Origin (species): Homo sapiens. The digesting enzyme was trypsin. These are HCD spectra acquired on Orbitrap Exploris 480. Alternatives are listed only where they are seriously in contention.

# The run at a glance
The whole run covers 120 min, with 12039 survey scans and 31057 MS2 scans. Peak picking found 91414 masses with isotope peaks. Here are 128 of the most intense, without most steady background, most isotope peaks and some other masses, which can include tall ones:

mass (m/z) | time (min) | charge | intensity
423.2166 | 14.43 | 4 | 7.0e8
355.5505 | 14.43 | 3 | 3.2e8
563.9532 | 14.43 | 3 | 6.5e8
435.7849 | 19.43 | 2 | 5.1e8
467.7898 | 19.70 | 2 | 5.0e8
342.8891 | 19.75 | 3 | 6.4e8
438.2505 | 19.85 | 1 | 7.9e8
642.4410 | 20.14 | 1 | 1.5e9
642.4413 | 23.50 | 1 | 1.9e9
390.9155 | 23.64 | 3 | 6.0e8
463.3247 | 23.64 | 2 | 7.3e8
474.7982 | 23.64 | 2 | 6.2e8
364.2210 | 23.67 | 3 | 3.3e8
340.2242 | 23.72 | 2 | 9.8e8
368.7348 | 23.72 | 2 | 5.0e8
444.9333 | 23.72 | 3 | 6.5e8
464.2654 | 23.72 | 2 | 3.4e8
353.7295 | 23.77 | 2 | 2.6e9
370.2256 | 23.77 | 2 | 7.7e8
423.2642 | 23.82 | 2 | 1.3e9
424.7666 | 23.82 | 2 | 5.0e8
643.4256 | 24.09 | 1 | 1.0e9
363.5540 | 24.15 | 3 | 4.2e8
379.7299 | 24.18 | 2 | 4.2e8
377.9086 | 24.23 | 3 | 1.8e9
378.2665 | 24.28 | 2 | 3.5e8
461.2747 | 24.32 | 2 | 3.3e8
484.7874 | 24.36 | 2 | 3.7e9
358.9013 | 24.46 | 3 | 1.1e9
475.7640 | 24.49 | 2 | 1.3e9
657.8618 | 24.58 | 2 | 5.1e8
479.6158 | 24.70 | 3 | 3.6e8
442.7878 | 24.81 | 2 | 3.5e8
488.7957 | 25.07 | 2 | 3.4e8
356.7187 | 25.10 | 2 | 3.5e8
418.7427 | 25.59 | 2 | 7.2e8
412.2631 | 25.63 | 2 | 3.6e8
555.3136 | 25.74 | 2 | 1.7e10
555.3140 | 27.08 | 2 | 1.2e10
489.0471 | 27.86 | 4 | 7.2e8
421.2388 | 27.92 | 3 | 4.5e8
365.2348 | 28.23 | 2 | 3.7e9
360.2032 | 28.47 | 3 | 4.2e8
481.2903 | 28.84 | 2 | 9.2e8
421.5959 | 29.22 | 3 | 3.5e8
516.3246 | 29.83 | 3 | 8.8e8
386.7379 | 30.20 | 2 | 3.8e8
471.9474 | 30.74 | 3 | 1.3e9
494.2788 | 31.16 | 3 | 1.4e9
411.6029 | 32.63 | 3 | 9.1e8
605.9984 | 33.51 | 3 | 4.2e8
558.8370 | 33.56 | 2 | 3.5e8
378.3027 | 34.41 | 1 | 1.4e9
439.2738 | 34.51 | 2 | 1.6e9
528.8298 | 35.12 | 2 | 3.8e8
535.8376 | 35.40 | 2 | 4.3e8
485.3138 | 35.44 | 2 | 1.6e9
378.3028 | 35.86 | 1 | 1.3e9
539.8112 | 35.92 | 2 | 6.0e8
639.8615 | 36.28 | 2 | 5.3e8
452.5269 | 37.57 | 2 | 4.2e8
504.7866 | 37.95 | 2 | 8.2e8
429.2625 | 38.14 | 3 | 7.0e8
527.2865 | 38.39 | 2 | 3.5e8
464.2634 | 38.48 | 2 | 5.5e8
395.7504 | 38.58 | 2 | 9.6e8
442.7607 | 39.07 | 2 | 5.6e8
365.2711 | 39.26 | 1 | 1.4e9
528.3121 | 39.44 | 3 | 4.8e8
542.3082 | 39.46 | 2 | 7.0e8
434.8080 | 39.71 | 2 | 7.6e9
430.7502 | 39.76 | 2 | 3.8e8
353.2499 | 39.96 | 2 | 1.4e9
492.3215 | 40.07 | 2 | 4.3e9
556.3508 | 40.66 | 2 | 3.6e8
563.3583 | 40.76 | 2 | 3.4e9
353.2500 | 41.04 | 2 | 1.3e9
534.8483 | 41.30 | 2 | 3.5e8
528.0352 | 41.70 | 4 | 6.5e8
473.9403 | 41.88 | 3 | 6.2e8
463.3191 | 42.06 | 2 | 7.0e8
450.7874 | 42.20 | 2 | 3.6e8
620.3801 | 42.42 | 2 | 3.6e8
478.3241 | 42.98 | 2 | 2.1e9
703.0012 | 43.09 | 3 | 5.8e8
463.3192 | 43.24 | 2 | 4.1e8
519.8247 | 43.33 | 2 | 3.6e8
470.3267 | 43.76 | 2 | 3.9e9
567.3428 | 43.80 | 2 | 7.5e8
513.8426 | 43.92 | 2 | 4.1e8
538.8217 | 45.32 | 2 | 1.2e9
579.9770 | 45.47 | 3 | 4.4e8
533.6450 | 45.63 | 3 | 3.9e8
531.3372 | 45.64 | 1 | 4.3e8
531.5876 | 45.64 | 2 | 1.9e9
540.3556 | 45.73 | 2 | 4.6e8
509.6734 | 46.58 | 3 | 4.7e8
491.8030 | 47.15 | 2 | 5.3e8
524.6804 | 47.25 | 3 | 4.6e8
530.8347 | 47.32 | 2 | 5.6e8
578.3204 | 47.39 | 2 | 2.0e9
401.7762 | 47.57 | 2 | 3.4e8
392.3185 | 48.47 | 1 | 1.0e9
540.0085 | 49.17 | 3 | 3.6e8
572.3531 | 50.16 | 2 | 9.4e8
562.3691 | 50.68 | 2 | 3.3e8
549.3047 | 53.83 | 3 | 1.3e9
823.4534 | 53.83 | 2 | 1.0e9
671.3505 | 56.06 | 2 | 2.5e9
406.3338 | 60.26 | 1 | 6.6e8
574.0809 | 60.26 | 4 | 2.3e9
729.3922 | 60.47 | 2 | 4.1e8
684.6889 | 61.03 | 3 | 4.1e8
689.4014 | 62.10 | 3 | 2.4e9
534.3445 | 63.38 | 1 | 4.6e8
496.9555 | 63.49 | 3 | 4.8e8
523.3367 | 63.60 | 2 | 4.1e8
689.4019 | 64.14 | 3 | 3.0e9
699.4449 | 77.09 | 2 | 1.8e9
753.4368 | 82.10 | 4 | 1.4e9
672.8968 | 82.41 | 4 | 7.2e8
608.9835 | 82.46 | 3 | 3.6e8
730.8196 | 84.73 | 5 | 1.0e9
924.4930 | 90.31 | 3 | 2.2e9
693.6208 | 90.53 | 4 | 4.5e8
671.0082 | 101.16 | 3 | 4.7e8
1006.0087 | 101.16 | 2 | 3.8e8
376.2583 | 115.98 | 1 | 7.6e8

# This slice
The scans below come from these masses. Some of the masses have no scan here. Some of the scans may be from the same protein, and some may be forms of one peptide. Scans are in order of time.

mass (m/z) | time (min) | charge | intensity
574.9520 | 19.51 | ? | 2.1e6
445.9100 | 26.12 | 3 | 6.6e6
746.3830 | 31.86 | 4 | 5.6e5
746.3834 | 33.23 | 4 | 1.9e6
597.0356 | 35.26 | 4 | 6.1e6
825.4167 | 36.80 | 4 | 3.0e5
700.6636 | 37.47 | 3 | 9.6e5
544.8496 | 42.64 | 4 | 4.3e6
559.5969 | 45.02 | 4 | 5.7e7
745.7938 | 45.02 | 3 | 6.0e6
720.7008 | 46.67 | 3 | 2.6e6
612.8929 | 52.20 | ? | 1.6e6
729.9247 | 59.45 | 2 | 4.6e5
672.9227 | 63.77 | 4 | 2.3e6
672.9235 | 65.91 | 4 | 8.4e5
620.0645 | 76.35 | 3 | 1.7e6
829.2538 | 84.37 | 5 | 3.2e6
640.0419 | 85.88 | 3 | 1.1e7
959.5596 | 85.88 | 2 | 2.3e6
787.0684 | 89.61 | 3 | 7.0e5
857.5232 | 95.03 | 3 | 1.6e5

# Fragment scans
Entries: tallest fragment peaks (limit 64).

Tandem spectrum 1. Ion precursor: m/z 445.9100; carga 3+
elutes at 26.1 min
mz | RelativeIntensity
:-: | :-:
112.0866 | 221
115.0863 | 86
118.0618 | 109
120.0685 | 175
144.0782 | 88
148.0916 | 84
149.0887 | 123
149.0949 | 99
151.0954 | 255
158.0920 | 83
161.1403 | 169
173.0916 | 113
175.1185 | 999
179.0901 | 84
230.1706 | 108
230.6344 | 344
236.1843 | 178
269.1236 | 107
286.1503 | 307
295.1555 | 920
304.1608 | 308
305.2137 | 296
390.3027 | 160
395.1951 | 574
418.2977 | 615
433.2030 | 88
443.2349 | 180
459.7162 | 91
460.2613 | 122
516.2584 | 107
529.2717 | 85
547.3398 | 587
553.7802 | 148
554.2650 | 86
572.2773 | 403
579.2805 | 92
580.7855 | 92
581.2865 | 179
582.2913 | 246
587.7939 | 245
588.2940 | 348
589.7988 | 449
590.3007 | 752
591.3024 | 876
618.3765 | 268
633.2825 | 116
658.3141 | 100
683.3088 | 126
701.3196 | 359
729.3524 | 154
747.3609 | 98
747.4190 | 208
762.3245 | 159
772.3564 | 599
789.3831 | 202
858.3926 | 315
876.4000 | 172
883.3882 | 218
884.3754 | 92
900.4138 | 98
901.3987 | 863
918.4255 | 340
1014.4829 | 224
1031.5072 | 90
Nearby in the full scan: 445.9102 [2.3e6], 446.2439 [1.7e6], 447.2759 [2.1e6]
Hits: {"(tmtpro)-LEAEERER": 0.99}
Source protein: Caldesmon (CALD1, Q05682)
What each peak is:
- 112.09: imm. R-NH3
- 158.09: y1-NH3
- 175.12: y1
- 230.63: y3²⁺
- 286.15: y2-H2O
- 295.16: y4²⁺
- 304.16: y2
- 305.21: tag ion
- 390.30: a1
- 395.20: y6²⁺
- 418.30: b1
- 443.23: y3-NH3
- 459.72: y7²⁺
- 460.26: y3
- 547.34: b2
- 572.28: y4-NH3
- 618.38: b3
- 701.32: y5-NH3
- 747.42: b4
- 772.36: y6-NH3
- 789.38: y6
- 900.41: y7-H2O
- 901.40: y7-NH3
- 918.43: y7

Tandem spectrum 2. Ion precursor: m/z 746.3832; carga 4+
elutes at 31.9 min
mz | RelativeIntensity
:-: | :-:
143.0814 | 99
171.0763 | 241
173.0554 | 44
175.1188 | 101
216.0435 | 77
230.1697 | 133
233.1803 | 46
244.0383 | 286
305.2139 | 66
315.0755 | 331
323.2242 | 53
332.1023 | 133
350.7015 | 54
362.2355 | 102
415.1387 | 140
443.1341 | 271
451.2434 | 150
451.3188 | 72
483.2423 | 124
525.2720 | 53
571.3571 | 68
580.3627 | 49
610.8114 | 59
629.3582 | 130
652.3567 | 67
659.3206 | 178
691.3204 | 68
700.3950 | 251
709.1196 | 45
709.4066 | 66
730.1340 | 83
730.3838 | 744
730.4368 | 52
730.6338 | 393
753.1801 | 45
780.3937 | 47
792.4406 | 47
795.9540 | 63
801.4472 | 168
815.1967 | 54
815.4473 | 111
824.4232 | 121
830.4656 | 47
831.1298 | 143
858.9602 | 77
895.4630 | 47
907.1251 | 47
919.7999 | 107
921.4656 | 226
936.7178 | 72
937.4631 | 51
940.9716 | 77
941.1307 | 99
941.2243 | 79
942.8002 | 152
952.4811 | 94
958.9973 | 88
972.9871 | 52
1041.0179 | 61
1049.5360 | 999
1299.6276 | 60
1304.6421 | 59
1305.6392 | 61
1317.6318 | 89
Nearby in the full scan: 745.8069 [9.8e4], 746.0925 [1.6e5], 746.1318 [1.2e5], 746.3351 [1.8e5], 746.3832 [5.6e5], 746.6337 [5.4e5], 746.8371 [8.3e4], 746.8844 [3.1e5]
Hits: {"(tmtpro)-RM(ox)QNDTAEN(deam)ETTEK(tmtpro)EEK(tmtpro)": 0.90}
Source protein: Caldesmon (CALD1, Q05682)
What each peak is:
- 305.21: tag ion
- 451.32: y1
- 483.24: b5²⁺
- 571.36: y4²⁺
- 580.36: y2
- 691.32: b9²⁺
- 709.41: y3
- 730.38: parent-CH4SO⁴⁺
- 730.63: parent-CH4SO⁴⁺+i
- 792.44: y8-H2O²⁺
- 801.45: y8²⁺
- 858.96: y9²⁺
- 959.00: y11²⁺
- 1317.63: b9-CH4SO

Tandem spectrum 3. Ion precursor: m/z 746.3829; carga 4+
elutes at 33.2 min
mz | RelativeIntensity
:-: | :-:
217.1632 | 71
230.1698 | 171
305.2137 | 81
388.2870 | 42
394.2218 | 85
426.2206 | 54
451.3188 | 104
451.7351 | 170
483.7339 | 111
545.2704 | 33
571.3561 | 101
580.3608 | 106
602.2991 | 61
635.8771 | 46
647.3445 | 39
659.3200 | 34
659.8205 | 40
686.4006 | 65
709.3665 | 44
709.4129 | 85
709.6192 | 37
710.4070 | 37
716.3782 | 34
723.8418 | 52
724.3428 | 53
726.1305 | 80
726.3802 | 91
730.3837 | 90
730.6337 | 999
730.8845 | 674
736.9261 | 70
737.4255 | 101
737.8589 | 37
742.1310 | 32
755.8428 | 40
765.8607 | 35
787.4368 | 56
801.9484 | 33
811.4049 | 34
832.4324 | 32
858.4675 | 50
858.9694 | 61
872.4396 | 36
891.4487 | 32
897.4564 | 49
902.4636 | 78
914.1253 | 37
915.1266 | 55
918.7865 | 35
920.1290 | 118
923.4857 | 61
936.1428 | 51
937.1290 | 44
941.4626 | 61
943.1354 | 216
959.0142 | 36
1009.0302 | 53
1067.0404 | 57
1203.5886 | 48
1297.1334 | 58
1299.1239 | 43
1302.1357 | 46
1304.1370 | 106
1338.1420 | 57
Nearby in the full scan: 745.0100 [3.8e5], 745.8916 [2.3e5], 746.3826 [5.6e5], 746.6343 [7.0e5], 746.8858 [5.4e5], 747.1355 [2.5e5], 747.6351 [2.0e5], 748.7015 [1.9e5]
Same precursor as scan 2. A modification may sit on another residue here, which would move the fragments between the two sites. Shared peaks include scan 2's y1, y2 and y4²⁺.
Hits: {"(tmtpro)-RM(ox)QN(deam)DTAENETTEK(tmtpro)EEK(tmtpro)": 0.70, "(tmtpro)-RM(ox)Q(deam)NDTAENETTEK(tmtpro)EEK(tmtpro)": 0.30}
Too few site-determining ions to place the modification firmly.
Source protein: Caldesmon (CALD1, Q05682)
What each peak is, assuming the first:
- 305.21: tag ion
- 426.22: b4²⁺
- 451.32: y1
- 483.73: b5²⁺
- 571.36: y4²⁺
- 580.36: y2
- 635.88: y5²⁺
- 686.40: y6²⁺
- 730.38: parent-CH4SO⁴⁺
- 736.93: y7²⁺
- 737.43: y7²⁺+i
- 742.13: parent-NH3⁴⁺
- 755.84: b10²⁺
- 787.44: b4-CH4SO
- 858.47: y9²⁺
- 858.97: y9²⁺+i
- 902.46: b5-CH4SO
- 1009.03: y12²⁺
- 1203.59: b8-CH4SO

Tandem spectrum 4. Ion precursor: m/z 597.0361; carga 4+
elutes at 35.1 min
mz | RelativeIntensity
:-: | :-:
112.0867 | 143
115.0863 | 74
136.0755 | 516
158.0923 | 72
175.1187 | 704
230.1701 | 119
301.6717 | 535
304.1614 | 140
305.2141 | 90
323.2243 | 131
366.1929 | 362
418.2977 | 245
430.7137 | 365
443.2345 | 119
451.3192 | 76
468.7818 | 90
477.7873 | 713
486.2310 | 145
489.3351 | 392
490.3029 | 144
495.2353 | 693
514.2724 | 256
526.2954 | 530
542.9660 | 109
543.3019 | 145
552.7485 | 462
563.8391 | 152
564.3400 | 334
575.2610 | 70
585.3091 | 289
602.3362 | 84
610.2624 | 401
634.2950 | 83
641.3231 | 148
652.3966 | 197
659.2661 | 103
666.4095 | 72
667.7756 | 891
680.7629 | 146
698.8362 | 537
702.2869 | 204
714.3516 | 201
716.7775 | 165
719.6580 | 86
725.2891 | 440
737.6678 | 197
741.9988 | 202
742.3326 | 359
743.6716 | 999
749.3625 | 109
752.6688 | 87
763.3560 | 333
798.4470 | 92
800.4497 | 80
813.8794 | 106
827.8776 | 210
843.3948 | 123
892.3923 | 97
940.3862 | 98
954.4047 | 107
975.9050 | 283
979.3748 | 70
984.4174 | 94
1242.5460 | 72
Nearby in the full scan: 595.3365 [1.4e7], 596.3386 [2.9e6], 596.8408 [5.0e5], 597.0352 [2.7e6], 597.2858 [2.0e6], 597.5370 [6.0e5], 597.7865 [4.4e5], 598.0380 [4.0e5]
Hits: {"(tmtpro)-IAYQRN(deam)DDDEEEAARER": 0.99}
Source protein: Caldesmon (CALD1, Q05682)
What each peak is:
- 112.09: imm. R-NH3
- 136.08: imm. Y
- 158.09: y1-NH3
- 175.12: y1
- 301.67: y5²⁺
- 304.16: y2
- 305.21: tag ion
- 366.19: y6²⁺
- 418.30: b1
- 430.71: y7²⁺
- 443.23: y3-NH3
- 468.78: b5²⁺
- 486.23: y8-H2O²⁺
- 489.34: b2
- 495.24: y8²⁺
- 514.27: y4-NH3
- 526.30: b6²⁺
- 552.75: y9²⁺
- 585.31: y5-NH3
- 602.34: y5
- 610.26: y10²⁺
- 641.32: b8²⁺
- 652.40: b3
- 659.27: y11-NH3²⁺
- 667.78: y11²⁺
- 698.84: b9²⁺
- 714.35: y6-NH3
- 716.78: y12-NH3²⁺
- 725.29: y12²⁺
- 737.67: b16³⁺
- 763.36: b10²⁺
- 827.88: b11²⁺
- 843.39: y7-NH3
- 892.39: b12²⁺
- 940.39: y15-NH3²⁺
- 975.91: y16-NH3²⁺
- 984.42: y16²⁺

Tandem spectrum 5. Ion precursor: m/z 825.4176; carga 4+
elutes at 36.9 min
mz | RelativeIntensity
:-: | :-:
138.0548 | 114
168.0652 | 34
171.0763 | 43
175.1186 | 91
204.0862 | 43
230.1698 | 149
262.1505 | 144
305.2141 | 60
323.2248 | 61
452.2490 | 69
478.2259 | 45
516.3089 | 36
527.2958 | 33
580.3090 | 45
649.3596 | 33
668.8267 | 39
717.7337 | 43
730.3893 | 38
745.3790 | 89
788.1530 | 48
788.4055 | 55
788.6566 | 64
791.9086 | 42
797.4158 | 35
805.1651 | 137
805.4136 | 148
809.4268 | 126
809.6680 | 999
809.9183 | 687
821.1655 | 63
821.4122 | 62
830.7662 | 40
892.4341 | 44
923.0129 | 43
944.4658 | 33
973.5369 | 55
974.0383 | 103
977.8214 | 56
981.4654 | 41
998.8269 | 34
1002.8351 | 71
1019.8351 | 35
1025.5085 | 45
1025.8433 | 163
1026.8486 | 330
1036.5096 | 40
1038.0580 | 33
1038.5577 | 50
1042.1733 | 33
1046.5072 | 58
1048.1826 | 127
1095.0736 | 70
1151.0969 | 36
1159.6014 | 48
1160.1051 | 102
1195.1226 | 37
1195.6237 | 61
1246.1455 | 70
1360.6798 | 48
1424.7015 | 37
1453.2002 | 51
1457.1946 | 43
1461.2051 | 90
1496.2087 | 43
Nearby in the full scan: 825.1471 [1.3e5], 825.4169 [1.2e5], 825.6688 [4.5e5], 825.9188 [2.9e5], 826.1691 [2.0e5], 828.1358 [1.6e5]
Hits: {"(tmtpro)-M(ox)QNDTAENETTEK(tmtpro)EE(me)K(tmtpro)SESR": 0.55, "(tmtpro)-M(ox)QNDTAENETTE(me)K(tmtpro)EEK(tmtpro)SESR": 0.15, "(tmtpro)-M(ox)QNDTAENETTEK(tmtpro)E(me)EK(tmtpro)SESR": 0.15, "(tmtpro)-M(ox)QNDTAENETTEK(tmtpro)EEK(tmtpro)SE(me)SR": 0.05}
Too few site-determining ions to place the modification firmly.
Source protein: Caldesmon (CALD1, Q05682)
What each peak is, assuming the first:
- 175.12: y1
- 262.15: y2
- 305.21: tag ion
- 452.25: b1
- 478.23: y4
- 516.31: b2-CH4SO
- 527.30: y6²⁺
- 580.31: b2
- 649.36: y11³⁺
- 730.39: y13³⁺
- 745.38: b4-CH4SO
- 821.17: parent-NH3⁴⁺
- 821.41: parent-NH3⁴⁺+i
- 830.77: y16³⁺
- 923.01: y10²⁺
- 973.54: y11²⁺
- 974.04: y11²⁺+i
- 981.47: b6
- 1038.06: y12²⁺
- 1038.56: y12²⁺+i
- 1046.51: b7-CH4SO
- 1095.07: y13²⁺
- 1151.10: y14-NH3²⁺
- 1159.60: y14²⁺
- 1160.11: y14²⁺+i
- 1195.12: y15²⁺
- 1195.62: y15²⁺+i

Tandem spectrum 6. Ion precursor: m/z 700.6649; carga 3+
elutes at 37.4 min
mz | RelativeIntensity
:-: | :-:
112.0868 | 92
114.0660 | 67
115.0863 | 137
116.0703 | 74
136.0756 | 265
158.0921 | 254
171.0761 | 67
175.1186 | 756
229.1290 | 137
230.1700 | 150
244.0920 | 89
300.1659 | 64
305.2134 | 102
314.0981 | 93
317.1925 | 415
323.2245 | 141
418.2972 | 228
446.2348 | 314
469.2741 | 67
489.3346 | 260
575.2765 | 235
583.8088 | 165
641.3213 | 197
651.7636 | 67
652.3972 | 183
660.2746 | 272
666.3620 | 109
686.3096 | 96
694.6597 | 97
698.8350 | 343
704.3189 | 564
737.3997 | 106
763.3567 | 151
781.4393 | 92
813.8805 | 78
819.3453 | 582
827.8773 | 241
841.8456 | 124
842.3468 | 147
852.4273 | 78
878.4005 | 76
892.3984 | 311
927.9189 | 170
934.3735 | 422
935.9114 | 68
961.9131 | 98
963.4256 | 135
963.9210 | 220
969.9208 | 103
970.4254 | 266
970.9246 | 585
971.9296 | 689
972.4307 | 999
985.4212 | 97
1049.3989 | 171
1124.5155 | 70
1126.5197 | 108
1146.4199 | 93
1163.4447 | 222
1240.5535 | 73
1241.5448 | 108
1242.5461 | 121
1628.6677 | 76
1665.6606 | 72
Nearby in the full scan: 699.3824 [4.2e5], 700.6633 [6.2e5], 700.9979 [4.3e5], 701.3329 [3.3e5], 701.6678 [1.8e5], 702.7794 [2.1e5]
Against scan 4, the neutral mass is about 285.14 Da lighter. The peaks in common include scan 4's b2, b3, b8²⁺, b9²⁺, b10²⁺, b11²⁺, b12²⁺ and y1. Shifted by that mass, divided by the ion's charge: scan 4's y5 to 317.19 (y3 here), y16²⁺ to 841.85 (y14²⁺ here).
Hits: {"(tmtpro)-IAYQ(deam)RNDDDEEEAAR": 0.99}
Source protein: Caldesmon (CALD1, Q05682)
What each peak is:
- 112.09: imm. R-NH3
- 136.08: imm. Y
- 158.09: y1-NH3
- 175.12: y1
- 229.13: y2-NH3
- 300.17: y3-NH3
- 305.21: tag ion
- 317.19: y3
- 418.30: b1
- 446.23: y4
- 469.27: b5²⁺
- 489.33: b2
- 575.28: y5
- 583.81: b7²⁺
- 641.32: b8²⁺
- 651.76: y11-NH3²⁺
- 652.40: b3
- 660.27: y11²⁺
- 686.31: y6-H2O
- 694.66: parent-H2O³⁺
- 698.84: b9²⁺
- 704.32: y6
- 763.36: b10²⁺
- 781.44: b4
- 819.35: y7
- 827.88: b11²⁺
- 841.85: y14²⁺
- 842.35: y14²⁺+i
- 892.40: b12²⁺
- 927.92: b13²⁺
- 934.37: y8
- 1049.40: y9
- 1146.42: y10-NH3
- 1163.44: y10
- 1665.66: y14-NH3

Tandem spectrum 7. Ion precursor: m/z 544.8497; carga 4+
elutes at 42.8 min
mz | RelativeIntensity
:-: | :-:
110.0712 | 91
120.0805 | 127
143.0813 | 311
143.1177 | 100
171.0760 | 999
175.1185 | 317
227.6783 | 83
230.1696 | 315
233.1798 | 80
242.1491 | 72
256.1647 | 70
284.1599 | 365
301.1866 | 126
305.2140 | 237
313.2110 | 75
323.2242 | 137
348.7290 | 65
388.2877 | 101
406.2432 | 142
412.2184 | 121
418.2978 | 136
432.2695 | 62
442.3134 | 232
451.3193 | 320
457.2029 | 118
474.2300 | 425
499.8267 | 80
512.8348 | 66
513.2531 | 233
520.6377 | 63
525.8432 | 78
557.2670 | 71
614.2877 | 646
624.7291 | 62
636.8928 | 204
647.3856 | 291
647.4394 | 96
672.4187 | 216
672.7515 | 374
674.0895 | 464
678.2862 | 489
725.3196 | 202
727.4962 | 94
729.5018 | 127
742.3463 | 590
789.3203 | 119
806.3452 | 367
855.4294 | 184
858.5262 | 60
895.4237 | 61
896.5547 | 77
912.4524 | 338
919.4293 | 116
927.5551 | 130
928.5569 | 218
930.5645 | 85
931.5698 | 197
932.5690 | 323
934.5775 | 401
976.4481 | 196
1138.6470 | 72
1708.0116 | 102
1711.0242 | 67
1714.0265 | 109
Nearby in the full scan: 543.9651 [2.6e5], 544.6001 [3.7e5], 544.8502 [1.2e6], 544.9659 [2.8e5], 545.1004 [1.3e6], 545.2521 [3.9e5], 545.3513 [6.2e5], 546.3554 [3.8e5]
Hits: {"(tmtpro)-IK(tmtpro)AEQDK(tmtpro)K(tmtpro)": 0.90}
Source protein: Caldesmon (CALD1, Q05682)
What each peak is:
- 305.21: tag ion
- 418.30: b1
- 442.31: y2²⁺
- 451.32: y1
- 499.83: y3²⁺
- 525.84: b4²⁺
- 647.39: b6²⁺

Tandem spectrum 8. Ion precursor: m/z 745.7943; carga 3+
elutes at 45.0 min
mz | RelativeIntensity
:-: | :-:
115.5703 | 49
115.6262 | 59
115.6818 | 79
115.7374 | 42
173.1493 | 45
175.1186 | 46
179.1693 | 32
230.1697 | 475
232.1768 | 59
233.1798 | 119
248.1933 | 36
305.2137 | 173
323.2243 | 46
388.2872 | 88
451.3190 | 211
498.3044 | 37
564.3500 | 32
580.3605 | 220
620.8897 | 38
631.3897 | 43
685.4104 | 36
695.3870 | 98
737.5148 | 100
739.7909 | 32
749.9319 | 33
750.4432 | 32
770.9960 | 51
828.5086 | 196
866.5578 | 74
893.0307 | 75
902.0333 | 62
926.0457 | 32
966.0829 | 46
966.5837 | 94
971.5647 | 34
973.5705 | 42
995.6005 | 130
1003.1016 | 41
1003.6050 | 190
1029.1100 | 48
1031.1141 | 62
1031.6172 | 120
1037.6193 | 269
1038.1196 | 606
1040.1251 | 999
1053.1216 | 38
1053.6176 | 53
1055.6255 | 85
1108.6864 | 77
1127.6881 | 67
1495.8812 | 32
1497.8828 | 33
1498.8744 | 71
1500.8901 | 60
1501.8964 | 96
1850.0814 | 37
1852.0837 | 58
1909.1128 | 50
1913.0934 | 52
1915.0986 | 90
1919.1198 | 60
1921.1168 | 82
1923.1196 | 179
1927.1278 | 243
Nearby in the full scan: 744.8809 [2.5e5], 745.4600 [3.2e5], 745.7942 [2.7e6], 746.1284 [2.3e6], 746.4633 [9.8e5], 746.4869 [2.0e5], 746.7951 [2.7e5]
Hits: {"(tmtpro)-K(tmtpro)EEIK(tmtpro)DEK(tmtpro)": 0.99}
Source protein: Caldesmon (CALD1, Q05682)
What each peak is:
- 305.21: tag ion
- 451.32: y1
- 498.30: b3²⁺
- 564.35: y4²⁺
- 580.36: y2
- 620.89: y5²⁺
- 685.41: y6²⁺
- 695.39: y3
- 737.51: b1
- 739.79: parent-H2O³⁺
- 749.93: y7²⁺
- 771.00: b5²⁺
- 828.51: b6²⁺
- 866.56: b2
- 893.03: b7²⁺
- 995.60: b3
- 1108.69: b4
- 1127.69: y4

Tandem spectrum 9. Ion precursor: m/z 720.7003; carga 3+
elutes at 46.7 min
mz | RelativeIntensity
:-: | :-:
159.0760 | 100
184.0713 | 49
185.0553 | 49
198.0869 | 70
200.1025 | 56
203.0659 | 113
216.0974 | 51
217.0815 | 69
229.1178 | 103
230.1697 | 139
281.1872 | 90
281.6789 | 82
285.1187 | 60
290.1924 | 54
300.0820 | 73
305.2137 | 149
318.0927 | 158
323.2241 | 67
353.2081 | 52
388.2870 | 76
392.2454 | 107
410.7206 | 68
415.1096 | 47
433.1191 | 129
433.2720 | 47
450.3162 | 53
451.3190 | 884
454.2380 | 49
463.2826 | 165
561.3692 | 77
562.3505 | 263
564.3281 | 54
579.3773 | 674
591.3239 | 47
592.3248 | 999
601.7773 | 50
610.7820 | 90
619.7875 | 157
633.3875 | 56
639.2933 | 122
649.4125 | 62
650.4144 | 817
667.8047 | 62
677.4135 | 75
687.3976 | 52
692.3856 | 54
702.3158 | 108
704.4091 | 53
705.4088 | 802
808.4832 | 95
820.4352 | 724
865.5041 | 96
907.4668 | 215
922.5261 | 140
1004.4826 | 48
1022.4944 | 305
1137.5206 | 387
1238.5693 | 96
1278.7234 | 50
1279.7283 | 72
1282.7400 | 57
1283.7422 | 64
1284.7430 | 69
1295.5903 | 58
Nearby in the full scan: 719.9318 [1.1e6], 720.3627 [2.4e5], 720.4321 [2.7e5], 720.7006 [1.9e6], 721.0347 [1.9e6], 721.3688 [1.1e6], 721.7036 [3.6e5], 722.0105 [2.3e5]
Hits: {"(tmtpro)-SAEIDSDDTGGSAAQK(tmtpro)": 0.99}
Source protein: Kinesin-1 heavy chain (KIF5B, P33176)
What each peak is:
- 159.08: int TG
- 185.06: int DS-H2O
- 198.09: int TGG-H2O
- 200.10: int AQ
- 203.07: int DS
- 216.10: int TGG
- 217.08: int DT
- 229.12: int ID
- 281.68: y2-NH3²⁺
- 290.19: y2²⁺
- 300.08: int DSD-H2O
- 305.21: tag ion
- 318.09: int DSD
- 392.25: b1
- 433.12: int DSDD
- 451.32: y1
- 463.28: b2
- 561.37: y2-H2O
- 562.35: y2-NH3
- 564.33: a3
- 579.38: y2
- 592.32: b3
- 633.39: y3-NH3
- 650.41: y3
- 677.41: a4
- 687.40: b4-H2O
- 705.41: b4
- 808.48: y5
- 820.44: b5
- 865.50: y6
- 907.47: b6
- 922.53: y7
- 1004.48: b7-H2O
- 1022.49: b7
- 1137.52: b8
- 1238.57: b9
- 1295.59: b10

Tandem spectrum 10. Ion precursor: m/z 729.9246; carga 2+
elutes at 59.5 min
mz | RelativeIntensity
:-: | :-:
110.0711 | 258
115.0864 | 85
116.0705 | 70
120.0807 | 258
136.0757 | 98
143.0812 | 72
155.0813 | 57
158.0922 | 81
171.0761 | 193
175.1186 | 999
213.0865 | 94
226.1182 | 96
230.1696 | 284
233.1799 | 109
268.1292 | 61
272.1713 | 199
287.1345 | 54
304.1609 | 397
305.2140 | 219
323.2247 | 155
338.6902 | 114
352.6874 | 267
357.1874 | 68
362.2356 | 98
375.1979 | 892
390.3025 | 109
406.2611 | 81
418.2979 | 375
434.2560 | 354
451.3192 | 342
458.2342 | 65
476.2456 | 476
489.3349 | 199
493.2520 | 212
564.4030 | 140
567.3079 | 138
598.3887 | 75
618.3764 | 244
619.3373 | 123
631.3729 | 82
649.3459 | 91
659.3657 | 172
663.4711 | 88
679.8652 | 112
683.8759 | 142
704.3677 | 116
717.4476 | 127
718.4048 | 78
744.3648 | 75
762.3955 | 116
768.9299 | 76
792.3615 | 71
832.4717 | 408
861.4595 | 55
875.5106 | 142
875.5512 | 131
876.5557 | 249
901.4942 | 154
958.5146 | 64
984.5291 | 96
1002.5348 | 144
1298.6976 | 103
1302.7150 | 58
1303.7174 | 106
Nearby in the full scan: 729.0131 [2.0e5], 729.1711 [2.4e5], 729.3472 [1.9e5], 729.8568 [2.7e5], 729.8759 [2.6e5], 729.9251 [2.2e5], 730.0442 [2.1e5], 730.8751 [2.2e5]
Hits: {"(tmtpro)-EAQEVFK(tmtpro)": 0.45, "(tmtpro)-EIAQDFK(tmtpro)": 0.45}
More than one sequence is compatible with the scan.
Source protein: Apolipoprotein B-100 (APOB, P04114), if the peptide is right
What each peak is, assuming the first:
- 120.08: imm. F
- 305.21: tag ion
- 406.26: a1
- 434.26: b1
- 451.32: y1
- 598.39: y2
- 762.40: b4
- 861.46: b5

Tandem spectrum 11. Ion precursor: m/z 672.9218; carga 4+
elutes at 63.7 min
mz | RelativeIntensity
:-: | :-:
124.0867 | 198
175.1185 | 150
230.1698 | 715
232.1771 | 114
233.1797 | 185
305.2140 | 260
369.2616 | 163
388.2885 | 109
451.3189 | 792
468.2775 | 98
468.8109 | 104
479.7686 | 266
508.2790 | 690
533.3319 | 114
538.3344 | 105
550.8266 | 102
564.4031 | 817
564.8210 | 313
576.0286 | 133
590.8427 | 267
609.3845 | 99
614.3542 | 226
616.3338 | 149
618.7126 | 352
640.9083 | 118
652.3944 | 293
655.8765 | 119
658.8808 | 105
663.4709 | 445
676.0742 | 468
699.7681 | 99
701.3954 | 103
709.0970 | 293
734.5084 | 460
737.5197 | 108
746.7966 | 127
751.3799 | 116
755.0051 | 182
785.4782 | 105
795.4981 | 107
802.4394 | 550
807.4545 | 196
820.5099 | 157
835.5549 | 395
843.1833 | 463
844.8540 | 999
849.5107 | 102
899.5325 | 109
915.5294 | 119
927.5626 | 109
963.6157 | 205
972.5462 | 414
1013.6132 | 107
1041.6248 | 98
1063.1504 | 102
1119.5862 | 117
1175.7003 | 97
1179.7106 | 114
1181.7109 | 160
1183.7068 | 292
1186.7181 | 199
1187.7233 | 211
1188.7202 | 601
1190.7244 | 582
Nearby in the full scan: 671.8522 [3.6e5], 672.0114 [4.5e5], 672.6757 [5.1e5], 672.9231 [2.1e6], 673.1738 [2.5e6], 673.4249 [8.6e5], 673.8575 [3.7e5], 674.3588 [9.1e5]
Hits: {"(tmtpro)-K(tmtpro)AQEDK(tmtpro)LQTAVLK(tmtpro)": 0.99}
Source protein: Caldesmon (CALD1, Q05682)
What each peak is:
- 305.21: tag ion
- 369.26: b1²⁺
- 451.32: y1
- 468.81: b3²⁺
- 533.33: b4²⁺
- 538.33: b6³⁺
- 564.40: y2
- 576.03: b7³⁺
- 590.84: b5²⁺
- 618.71: b8³⁺
- 652.39: b9³⁺
- 663.47: y3
- 676.07: b10³⁺
- 709.10: b11³⁺
- 734.51: y4
- 737.52: b1
- 746.80: b12³⁺
- 755.01: y8²⁺
- 835.55: y5
- 927.56: b8²⁺
- 963.62: y6
- 1013.61: b10²⁺
- 1063.15: b11²⁺

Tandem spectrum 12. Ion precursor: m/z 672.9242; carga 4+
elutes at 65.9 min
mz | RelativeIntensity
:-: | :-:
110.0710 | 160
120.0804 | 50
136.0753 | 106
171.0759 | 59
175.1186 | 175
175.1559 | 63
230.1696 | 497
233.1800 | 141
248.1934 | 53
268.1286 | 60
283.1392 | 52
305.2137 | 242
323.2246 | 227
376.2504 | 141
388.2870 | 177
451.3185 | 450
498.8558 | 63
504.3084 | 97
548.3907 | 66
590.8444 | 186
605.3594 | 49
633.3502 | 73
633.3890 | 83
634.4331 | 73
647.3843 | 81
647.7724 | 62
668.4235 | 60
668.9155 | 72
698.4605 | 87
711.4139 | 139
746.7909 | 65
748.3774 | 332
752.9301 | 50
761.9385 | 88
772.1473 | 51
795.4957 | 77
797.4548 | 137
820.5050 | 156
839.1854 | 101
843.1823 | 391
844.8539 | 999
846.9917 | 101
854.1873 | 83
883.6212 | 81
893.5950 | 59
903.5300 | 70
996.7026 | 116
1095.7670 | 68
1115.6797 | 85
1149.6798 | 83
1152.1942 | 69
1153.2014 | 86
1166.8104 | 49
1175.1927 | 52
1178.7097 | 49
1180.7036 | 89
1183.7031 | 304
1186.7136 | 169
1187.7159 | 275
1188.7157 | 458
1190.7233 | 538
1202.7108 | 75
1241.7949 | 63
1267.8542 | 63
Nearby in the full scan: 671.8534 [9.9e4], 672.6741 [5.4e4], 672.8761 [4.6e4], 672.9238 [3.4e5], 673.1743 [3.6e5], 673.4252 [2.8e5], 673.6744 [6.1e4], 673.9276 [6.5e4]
Hits: {"(tmtpro)-AQEDK(tmtpro)LQTAVLK(tmtpro)K(tmtpro)": 0.99}
Source protein: Caldesmon (CALD1, Q05682)
What each peak is:
- 305.21: tag ion
- 376.25: b1
- 451.32: y1
- 498.86: y3²⁺
- 504.31: b2
- 548.39: y4²⁺
- 590.84: b5²⁺
- 605.36: a3
- 633.35: b3
- 634.43: y6²⁺
- 647.38: b6²⁺
- 647.77: y9³⁺
- 668.42: parent-H2O⁴⁺
- 698.46: y7²⁺
- 711.41: b7²⁺
- 746.79: b12³⁺
- 748.38: b4
- 752.93: b8-H2O²⁺
- 761.94: b8²⁺
- 797.45: b9²⁺
- 846.99: b10²⁺
- 883.62: y2
- 903.53: b11²⁺
- 996.70: y3
- 1095.77: y4
- 1166.81: y5
- 1267.85: y6

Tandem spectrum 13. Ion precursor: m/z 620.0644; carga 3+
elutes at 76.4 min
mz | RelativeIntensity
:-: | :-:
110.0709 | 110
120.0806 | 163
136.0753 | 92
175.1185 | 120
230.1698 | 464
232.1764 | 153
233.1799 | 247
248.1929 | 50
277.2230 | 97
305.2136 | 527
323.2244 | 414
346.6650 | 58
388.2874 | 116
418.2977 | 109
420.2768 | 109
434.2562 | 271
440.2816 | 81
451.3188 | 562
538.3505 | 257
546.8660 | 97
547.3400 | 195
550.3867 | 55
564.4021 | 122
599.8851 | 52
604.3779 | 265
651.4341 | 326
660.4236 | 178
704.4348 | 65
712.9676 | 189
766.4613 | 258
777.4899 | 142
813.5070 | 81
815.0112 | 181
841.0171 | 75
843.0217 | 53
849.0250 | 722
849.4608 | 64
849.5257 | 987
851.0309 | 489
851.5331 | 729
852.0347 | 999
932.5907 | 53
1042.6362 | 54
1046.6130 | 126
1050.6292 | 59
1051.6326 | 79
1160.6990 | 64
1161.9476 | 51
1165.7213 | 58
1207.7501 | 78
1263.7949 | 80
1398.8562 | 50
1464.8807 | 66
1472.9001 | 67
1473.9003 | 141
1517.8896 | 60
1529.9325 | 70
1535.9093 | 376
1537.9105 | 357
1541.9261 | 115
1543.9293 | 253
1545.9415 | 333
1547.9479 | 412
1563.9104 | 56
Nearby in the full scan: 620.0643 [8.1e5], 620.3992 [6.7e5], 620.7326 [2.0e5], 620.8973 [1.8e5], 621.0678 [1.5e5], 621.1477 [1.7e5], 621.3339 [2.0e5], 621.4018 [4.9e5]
Hits: {"(tmtpro)-ELLK(tmtpro)DLSK(tmtpro)": 0.99}
Source protein: Apolipoprotein B-100 (APOB, P04114)
What each peak is:
- 305.21: tag ion
- 434.26: b1
- 451.32: y1
- 538.35: y2
- 546.87: b4²⁺
- 547.34: b2
- 599.89: y5²⁺
- 604.38: b5²⁺
- 651.43: y3
- 660.42: b3
- 704.43: b7²⁺
- 712.97: y7²⁺
- 766.46: y4
- 1207.75: b5

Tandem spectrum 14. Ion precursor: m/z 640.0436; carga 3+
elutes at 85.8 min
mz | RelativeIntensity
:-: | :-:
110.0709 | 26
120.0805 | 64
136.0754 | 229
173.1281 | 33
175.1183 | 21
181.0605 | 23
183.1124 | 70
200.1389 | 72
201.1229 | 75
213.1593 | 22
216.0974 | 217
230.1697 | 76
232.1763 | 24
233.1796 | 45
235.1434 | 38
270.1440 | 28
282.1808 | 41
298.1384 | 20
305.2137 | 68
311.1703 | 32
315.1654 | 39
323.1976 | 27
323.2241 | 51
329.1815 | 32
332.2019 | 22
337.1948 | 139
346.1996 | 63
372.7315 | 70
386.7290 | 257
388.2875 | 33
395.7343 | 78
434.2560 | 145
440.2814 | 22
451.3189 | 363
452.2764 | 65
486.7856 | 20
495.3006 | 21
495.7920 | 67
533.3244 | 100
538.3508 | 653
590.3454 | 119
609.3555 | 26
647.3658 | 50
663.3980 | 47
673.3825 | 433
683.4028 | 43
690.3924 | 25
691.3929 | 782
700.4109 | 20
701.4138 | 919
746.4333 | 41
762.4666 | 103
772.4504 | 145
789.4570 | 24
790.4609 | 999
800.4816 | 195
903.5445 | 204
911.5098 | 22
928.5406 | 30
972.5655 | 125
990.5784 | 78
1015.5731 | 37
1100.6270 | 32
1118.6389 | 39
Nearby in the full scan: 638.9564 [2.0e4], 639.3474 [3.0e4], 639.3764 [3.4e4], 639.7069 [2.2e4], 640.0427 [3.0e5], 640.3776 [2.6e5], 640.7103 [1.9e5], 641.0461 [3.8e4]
Hits: {"(tmtpro)-EVGTVLSQVYSK(tmtpro)": 0.99}
Source protein: Apolipoprotein B-100 (APOB, P04114)
What each peak is:
- 136.08: imm. Y
- 173.13: int TV-CO
- 183.11: int TV-H2O
- 201.12: int TV
- 213.16: int VL
- 216.10: int SQ
- 305.21: tag ion
- 311.17: int LSQ-H2O
- 315.17: int SQV
- 329.18: int LSQ
- 434.26: b1
- 451.32: y1
- 533.32: b2
- 538.35: y2
- 590.35: b3
- 663.40: a4
- 673.38: b4-H2O
- 683.40: y3-H2O
- 691.39: b4
- 701.41: y3
- 762.47: a5
- 772.45: b5-H2O
- 790.46: b5
- 800.48: y4
- 903.54: b6
- 911.51: y5-NH3
- 928.54: y5
- 972.57: b7-H2O
- 990.58: b7
- 1015.57: y6
- 1100.63: b8-H2O
- 1118.64: b8

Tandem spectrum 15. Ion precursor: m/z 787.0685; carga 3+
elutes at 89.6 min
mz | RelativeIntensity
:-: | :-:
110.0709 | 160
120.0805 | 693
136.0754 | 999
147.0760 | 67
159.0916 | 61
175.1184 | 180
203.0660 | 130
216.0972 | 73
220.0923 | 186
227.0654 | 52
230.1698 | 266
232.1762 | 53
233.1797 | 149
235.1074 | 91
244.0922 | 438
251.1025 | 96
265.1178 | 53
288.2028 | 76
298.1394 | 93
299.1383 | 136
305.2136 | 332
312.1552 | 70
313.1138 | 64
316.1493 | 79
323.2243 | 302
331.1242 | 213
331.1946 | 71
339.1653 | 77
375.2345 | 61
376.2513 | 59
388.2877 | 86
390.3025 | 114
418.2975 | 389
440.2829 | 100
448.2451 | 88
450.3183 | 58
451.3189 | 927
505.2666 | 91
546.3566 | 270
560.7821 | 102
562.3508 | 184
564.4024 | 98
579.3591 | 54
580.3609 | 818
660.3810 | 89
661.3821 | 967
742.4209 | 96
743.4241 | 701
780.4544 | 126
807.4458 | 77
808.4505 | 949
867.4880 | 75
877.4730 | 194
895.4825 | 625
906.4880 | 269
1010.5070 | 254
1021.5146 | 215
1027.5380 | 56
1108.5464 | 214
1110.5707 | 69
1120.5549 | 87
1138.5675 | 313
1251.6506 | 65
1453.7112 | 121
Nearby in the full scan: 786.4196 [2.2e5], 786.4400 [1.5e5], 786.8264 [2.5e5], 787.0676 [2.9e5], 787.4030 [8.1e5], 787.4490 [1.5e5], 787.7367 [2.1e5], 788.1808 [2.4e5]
Hits: {"(tmtpro)-LQDFSDQLSDYYEK(tmtpro)": 0.99}
Source protein: Apolipoprotein B-100 (APOB, P04114)
What each peak is:
- 120.08: imm. F
- 136.08: imm. Y
- 203.07: int SD
- 216.10: int QD-CO
- 235.11: int FS
- 244.09: int QD
- 298.14: int LSD-H2O
- 305.21: tag ion
- 313.11: int SDQ-H2O
- 316.15: int LSD
- 331.12: int SDQ
- 390.30: a1
- 418.30: b1
- 451.32: y1
- 546.36: b2
- 562.35: y2-H2O
- 580.36: y2
- 661.38: b3
- 743.42: y3
- 780.45: a4
- 808.45: b4
- 867.49: a5
- 877.47: b5-H2O
- 895.48: b5
- 906.49: y4
- 1010.51: b6
- 1021.51: y5
- 1108.55: y6
- 1110.57: a7
- 1120.55: b7-H2O
- 1138.57: b7
- 1251.65: b8
- 1453.71: b10

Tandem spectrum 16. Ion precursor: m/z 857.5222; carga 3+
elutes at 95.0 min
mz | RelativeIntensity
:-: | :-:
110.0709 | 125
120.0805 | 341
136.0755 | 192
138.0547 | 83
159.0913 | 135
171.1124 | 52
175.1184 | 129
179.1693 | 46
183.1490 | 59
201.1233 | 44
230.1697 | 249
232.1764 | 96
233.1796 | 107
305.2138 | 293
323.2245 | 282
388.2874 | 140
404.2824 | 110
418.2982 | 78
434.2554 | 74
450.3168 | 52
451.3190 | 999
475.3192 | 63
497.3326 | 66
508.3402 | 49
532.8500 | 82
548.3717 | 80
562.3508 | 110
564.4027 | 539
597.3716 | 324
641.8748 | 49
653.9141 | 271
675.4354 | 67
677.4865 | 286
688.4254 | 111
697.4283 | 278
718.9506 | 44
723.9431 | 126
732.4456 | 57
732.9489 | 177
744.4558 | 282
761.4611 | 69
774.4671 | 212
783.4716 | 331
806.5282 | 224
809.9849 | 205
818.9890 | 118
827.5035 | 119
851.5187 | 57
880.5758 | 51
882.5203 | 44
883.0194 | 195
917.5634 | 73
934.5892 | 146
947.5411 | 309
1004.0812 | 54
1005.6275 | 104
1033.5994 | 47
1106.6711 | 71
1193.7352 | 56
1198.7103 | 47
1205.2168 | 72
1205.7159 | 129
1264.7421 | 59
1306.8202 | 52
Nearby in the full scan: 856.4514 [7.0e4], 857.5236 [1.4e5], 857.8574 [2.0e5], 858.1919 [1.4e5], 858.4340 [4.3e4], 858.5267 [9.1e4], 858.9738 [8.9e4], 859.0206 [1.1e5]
Hits: {"(tmtpro)-E(me)K(tmtpro)IAELSATAQEIIK(tmtpro)": 0.85}
Source protein: Apolipoprotein B-100 (APOB, P04114)
What each peak is:
- 201.12: int LS
- 305.21: tag ion
- 451.32: y1
- 497.33: b3²⁺
- 532.85: b4²⁺
- 564.40: y2
- 597.37: b5²⁺
- 653.91: b6²⁺
- 677.49: y3
- 688.43: b7-H2O²⁺
- 697.43: b7²⁺
- 723.94: b8-H2O²⁺
- 732.95: b8²⁺
- 774.47: b9-H2O²⁺
- 783.47: b9²⁺
- 806.53: y4
- 809.98: b10-H2O²⁺
- 818.99: b10²⁺
- 851.52: parent-H2O³⁺
- 880.58: b2
- 883.02: b11²⁺
- 917.56: y5-NH3
- 934.59: y5
- 947.54: b12²⁺
- 1004.08: b13²⁺
- 1005.63: y6
- 1106.67: y7
- 1193.74: b5
- 1264.74: y9
- 1306.82: b6

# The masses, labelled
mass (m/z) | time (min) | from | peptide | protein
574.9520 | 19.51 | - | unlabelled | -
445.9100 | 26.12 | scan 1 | (tmtpro)-LEAEERER | CALD1
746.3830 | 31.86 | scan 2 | (tmtpro)-RM(ox)QNDTAEN(deam)ETTEK(tmtpro)EEK(tmtpro) | CALD1
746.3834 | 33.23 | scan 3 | (tmtpro)-RM(ox)QN(deam)DTAENETTEK(tmtpro)EEK(tmtpro) (site uncertain) | CALD1
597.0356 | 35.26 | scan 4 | (tmtpro)-IAYQRN(deam)DDDEEEAARER | CALD1
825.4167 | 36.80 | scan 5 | (tmtpro)-M(ox)QNDTAENETTEK(tmtpro)EE(me)K(tmtpro)SESR (site uncertain) | CALD1
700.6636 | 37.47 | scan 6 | (tmtpro)-IAYQ(deam)RNDDDEEEAAR | CALD1
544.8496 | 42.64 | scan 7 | (tmtpro)-IK(tmtpro)AEQDK(tmtpro)K(tmtpro) | CALD1
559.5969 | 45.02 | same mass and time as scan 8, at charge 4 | (tmtpro)-K(tmtpro)EEIK(tmtpro)DEK(tmtpro) | CALD1
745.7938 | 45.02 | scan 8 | (tmtpro)-K(tmtpro)EEIK(tmtpro)DEK(tmtpro) | CALD1
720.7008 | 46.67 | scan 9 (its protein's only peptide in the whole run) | (tmtpro)-SAEIDSDDTGGSAAQK(tmtpro) | KIF5B (rests on one peptide)
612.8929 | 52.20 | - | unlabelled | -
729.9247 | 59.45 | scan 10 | (tmtpro)-EAQEVFK(tmtpro) (only a guess) | APOB, if the peptide is right
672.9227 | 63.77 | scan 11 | (tmtpro)-K(tmtpro)AQEDK(tmtpro)LQTAVLK(tmtpro) | CALD1
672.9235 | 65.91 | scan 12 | (tmtpro)-AQEDK(tmtpro)LQTAVLK(tmtpro)K(tmtpro) | CALD1
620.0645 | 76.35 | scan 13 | (tmtpro)-ELLK(tmtpro)DLSK(tmtpro) | APOB
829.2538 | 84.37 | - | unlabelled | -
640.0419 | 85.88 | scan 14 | (tmtpro)-EVGTVLSQVYSK(tmtpro) | APOB
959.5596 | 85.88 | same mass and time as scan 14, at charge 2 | (tmtpro)-EVGTVLSQVYSK(tmtpro) | APOB
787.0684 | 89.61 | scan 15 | (tmtpro)-LQDFSDQLSDYYEK(tmtpro) | APOB
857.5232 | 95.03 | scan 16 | (tmtpro)-E(me)K(tmtpro)IAELSATAQEIIK(tmtpro) | APOB

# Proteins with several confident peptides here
- Scans 1, 2, 3, 4, 5, 6, 7, 8, 11 and 12: 9 peptides of Caldesmon (CALD1, Q05682). These scans cover residues 25-41, 136-156, 272-287, 422-435 and 460-467 of its 793 residues.
- Scans 13, 14, 15 and 16: 4 peptides of Apolipoprotein B-100 (APOB, P04114). These scans cover residues 4223-4234, 4271-4278, 4464-4478 and 4499-4512 of its 4563 residues. Scan 10 may belong here too.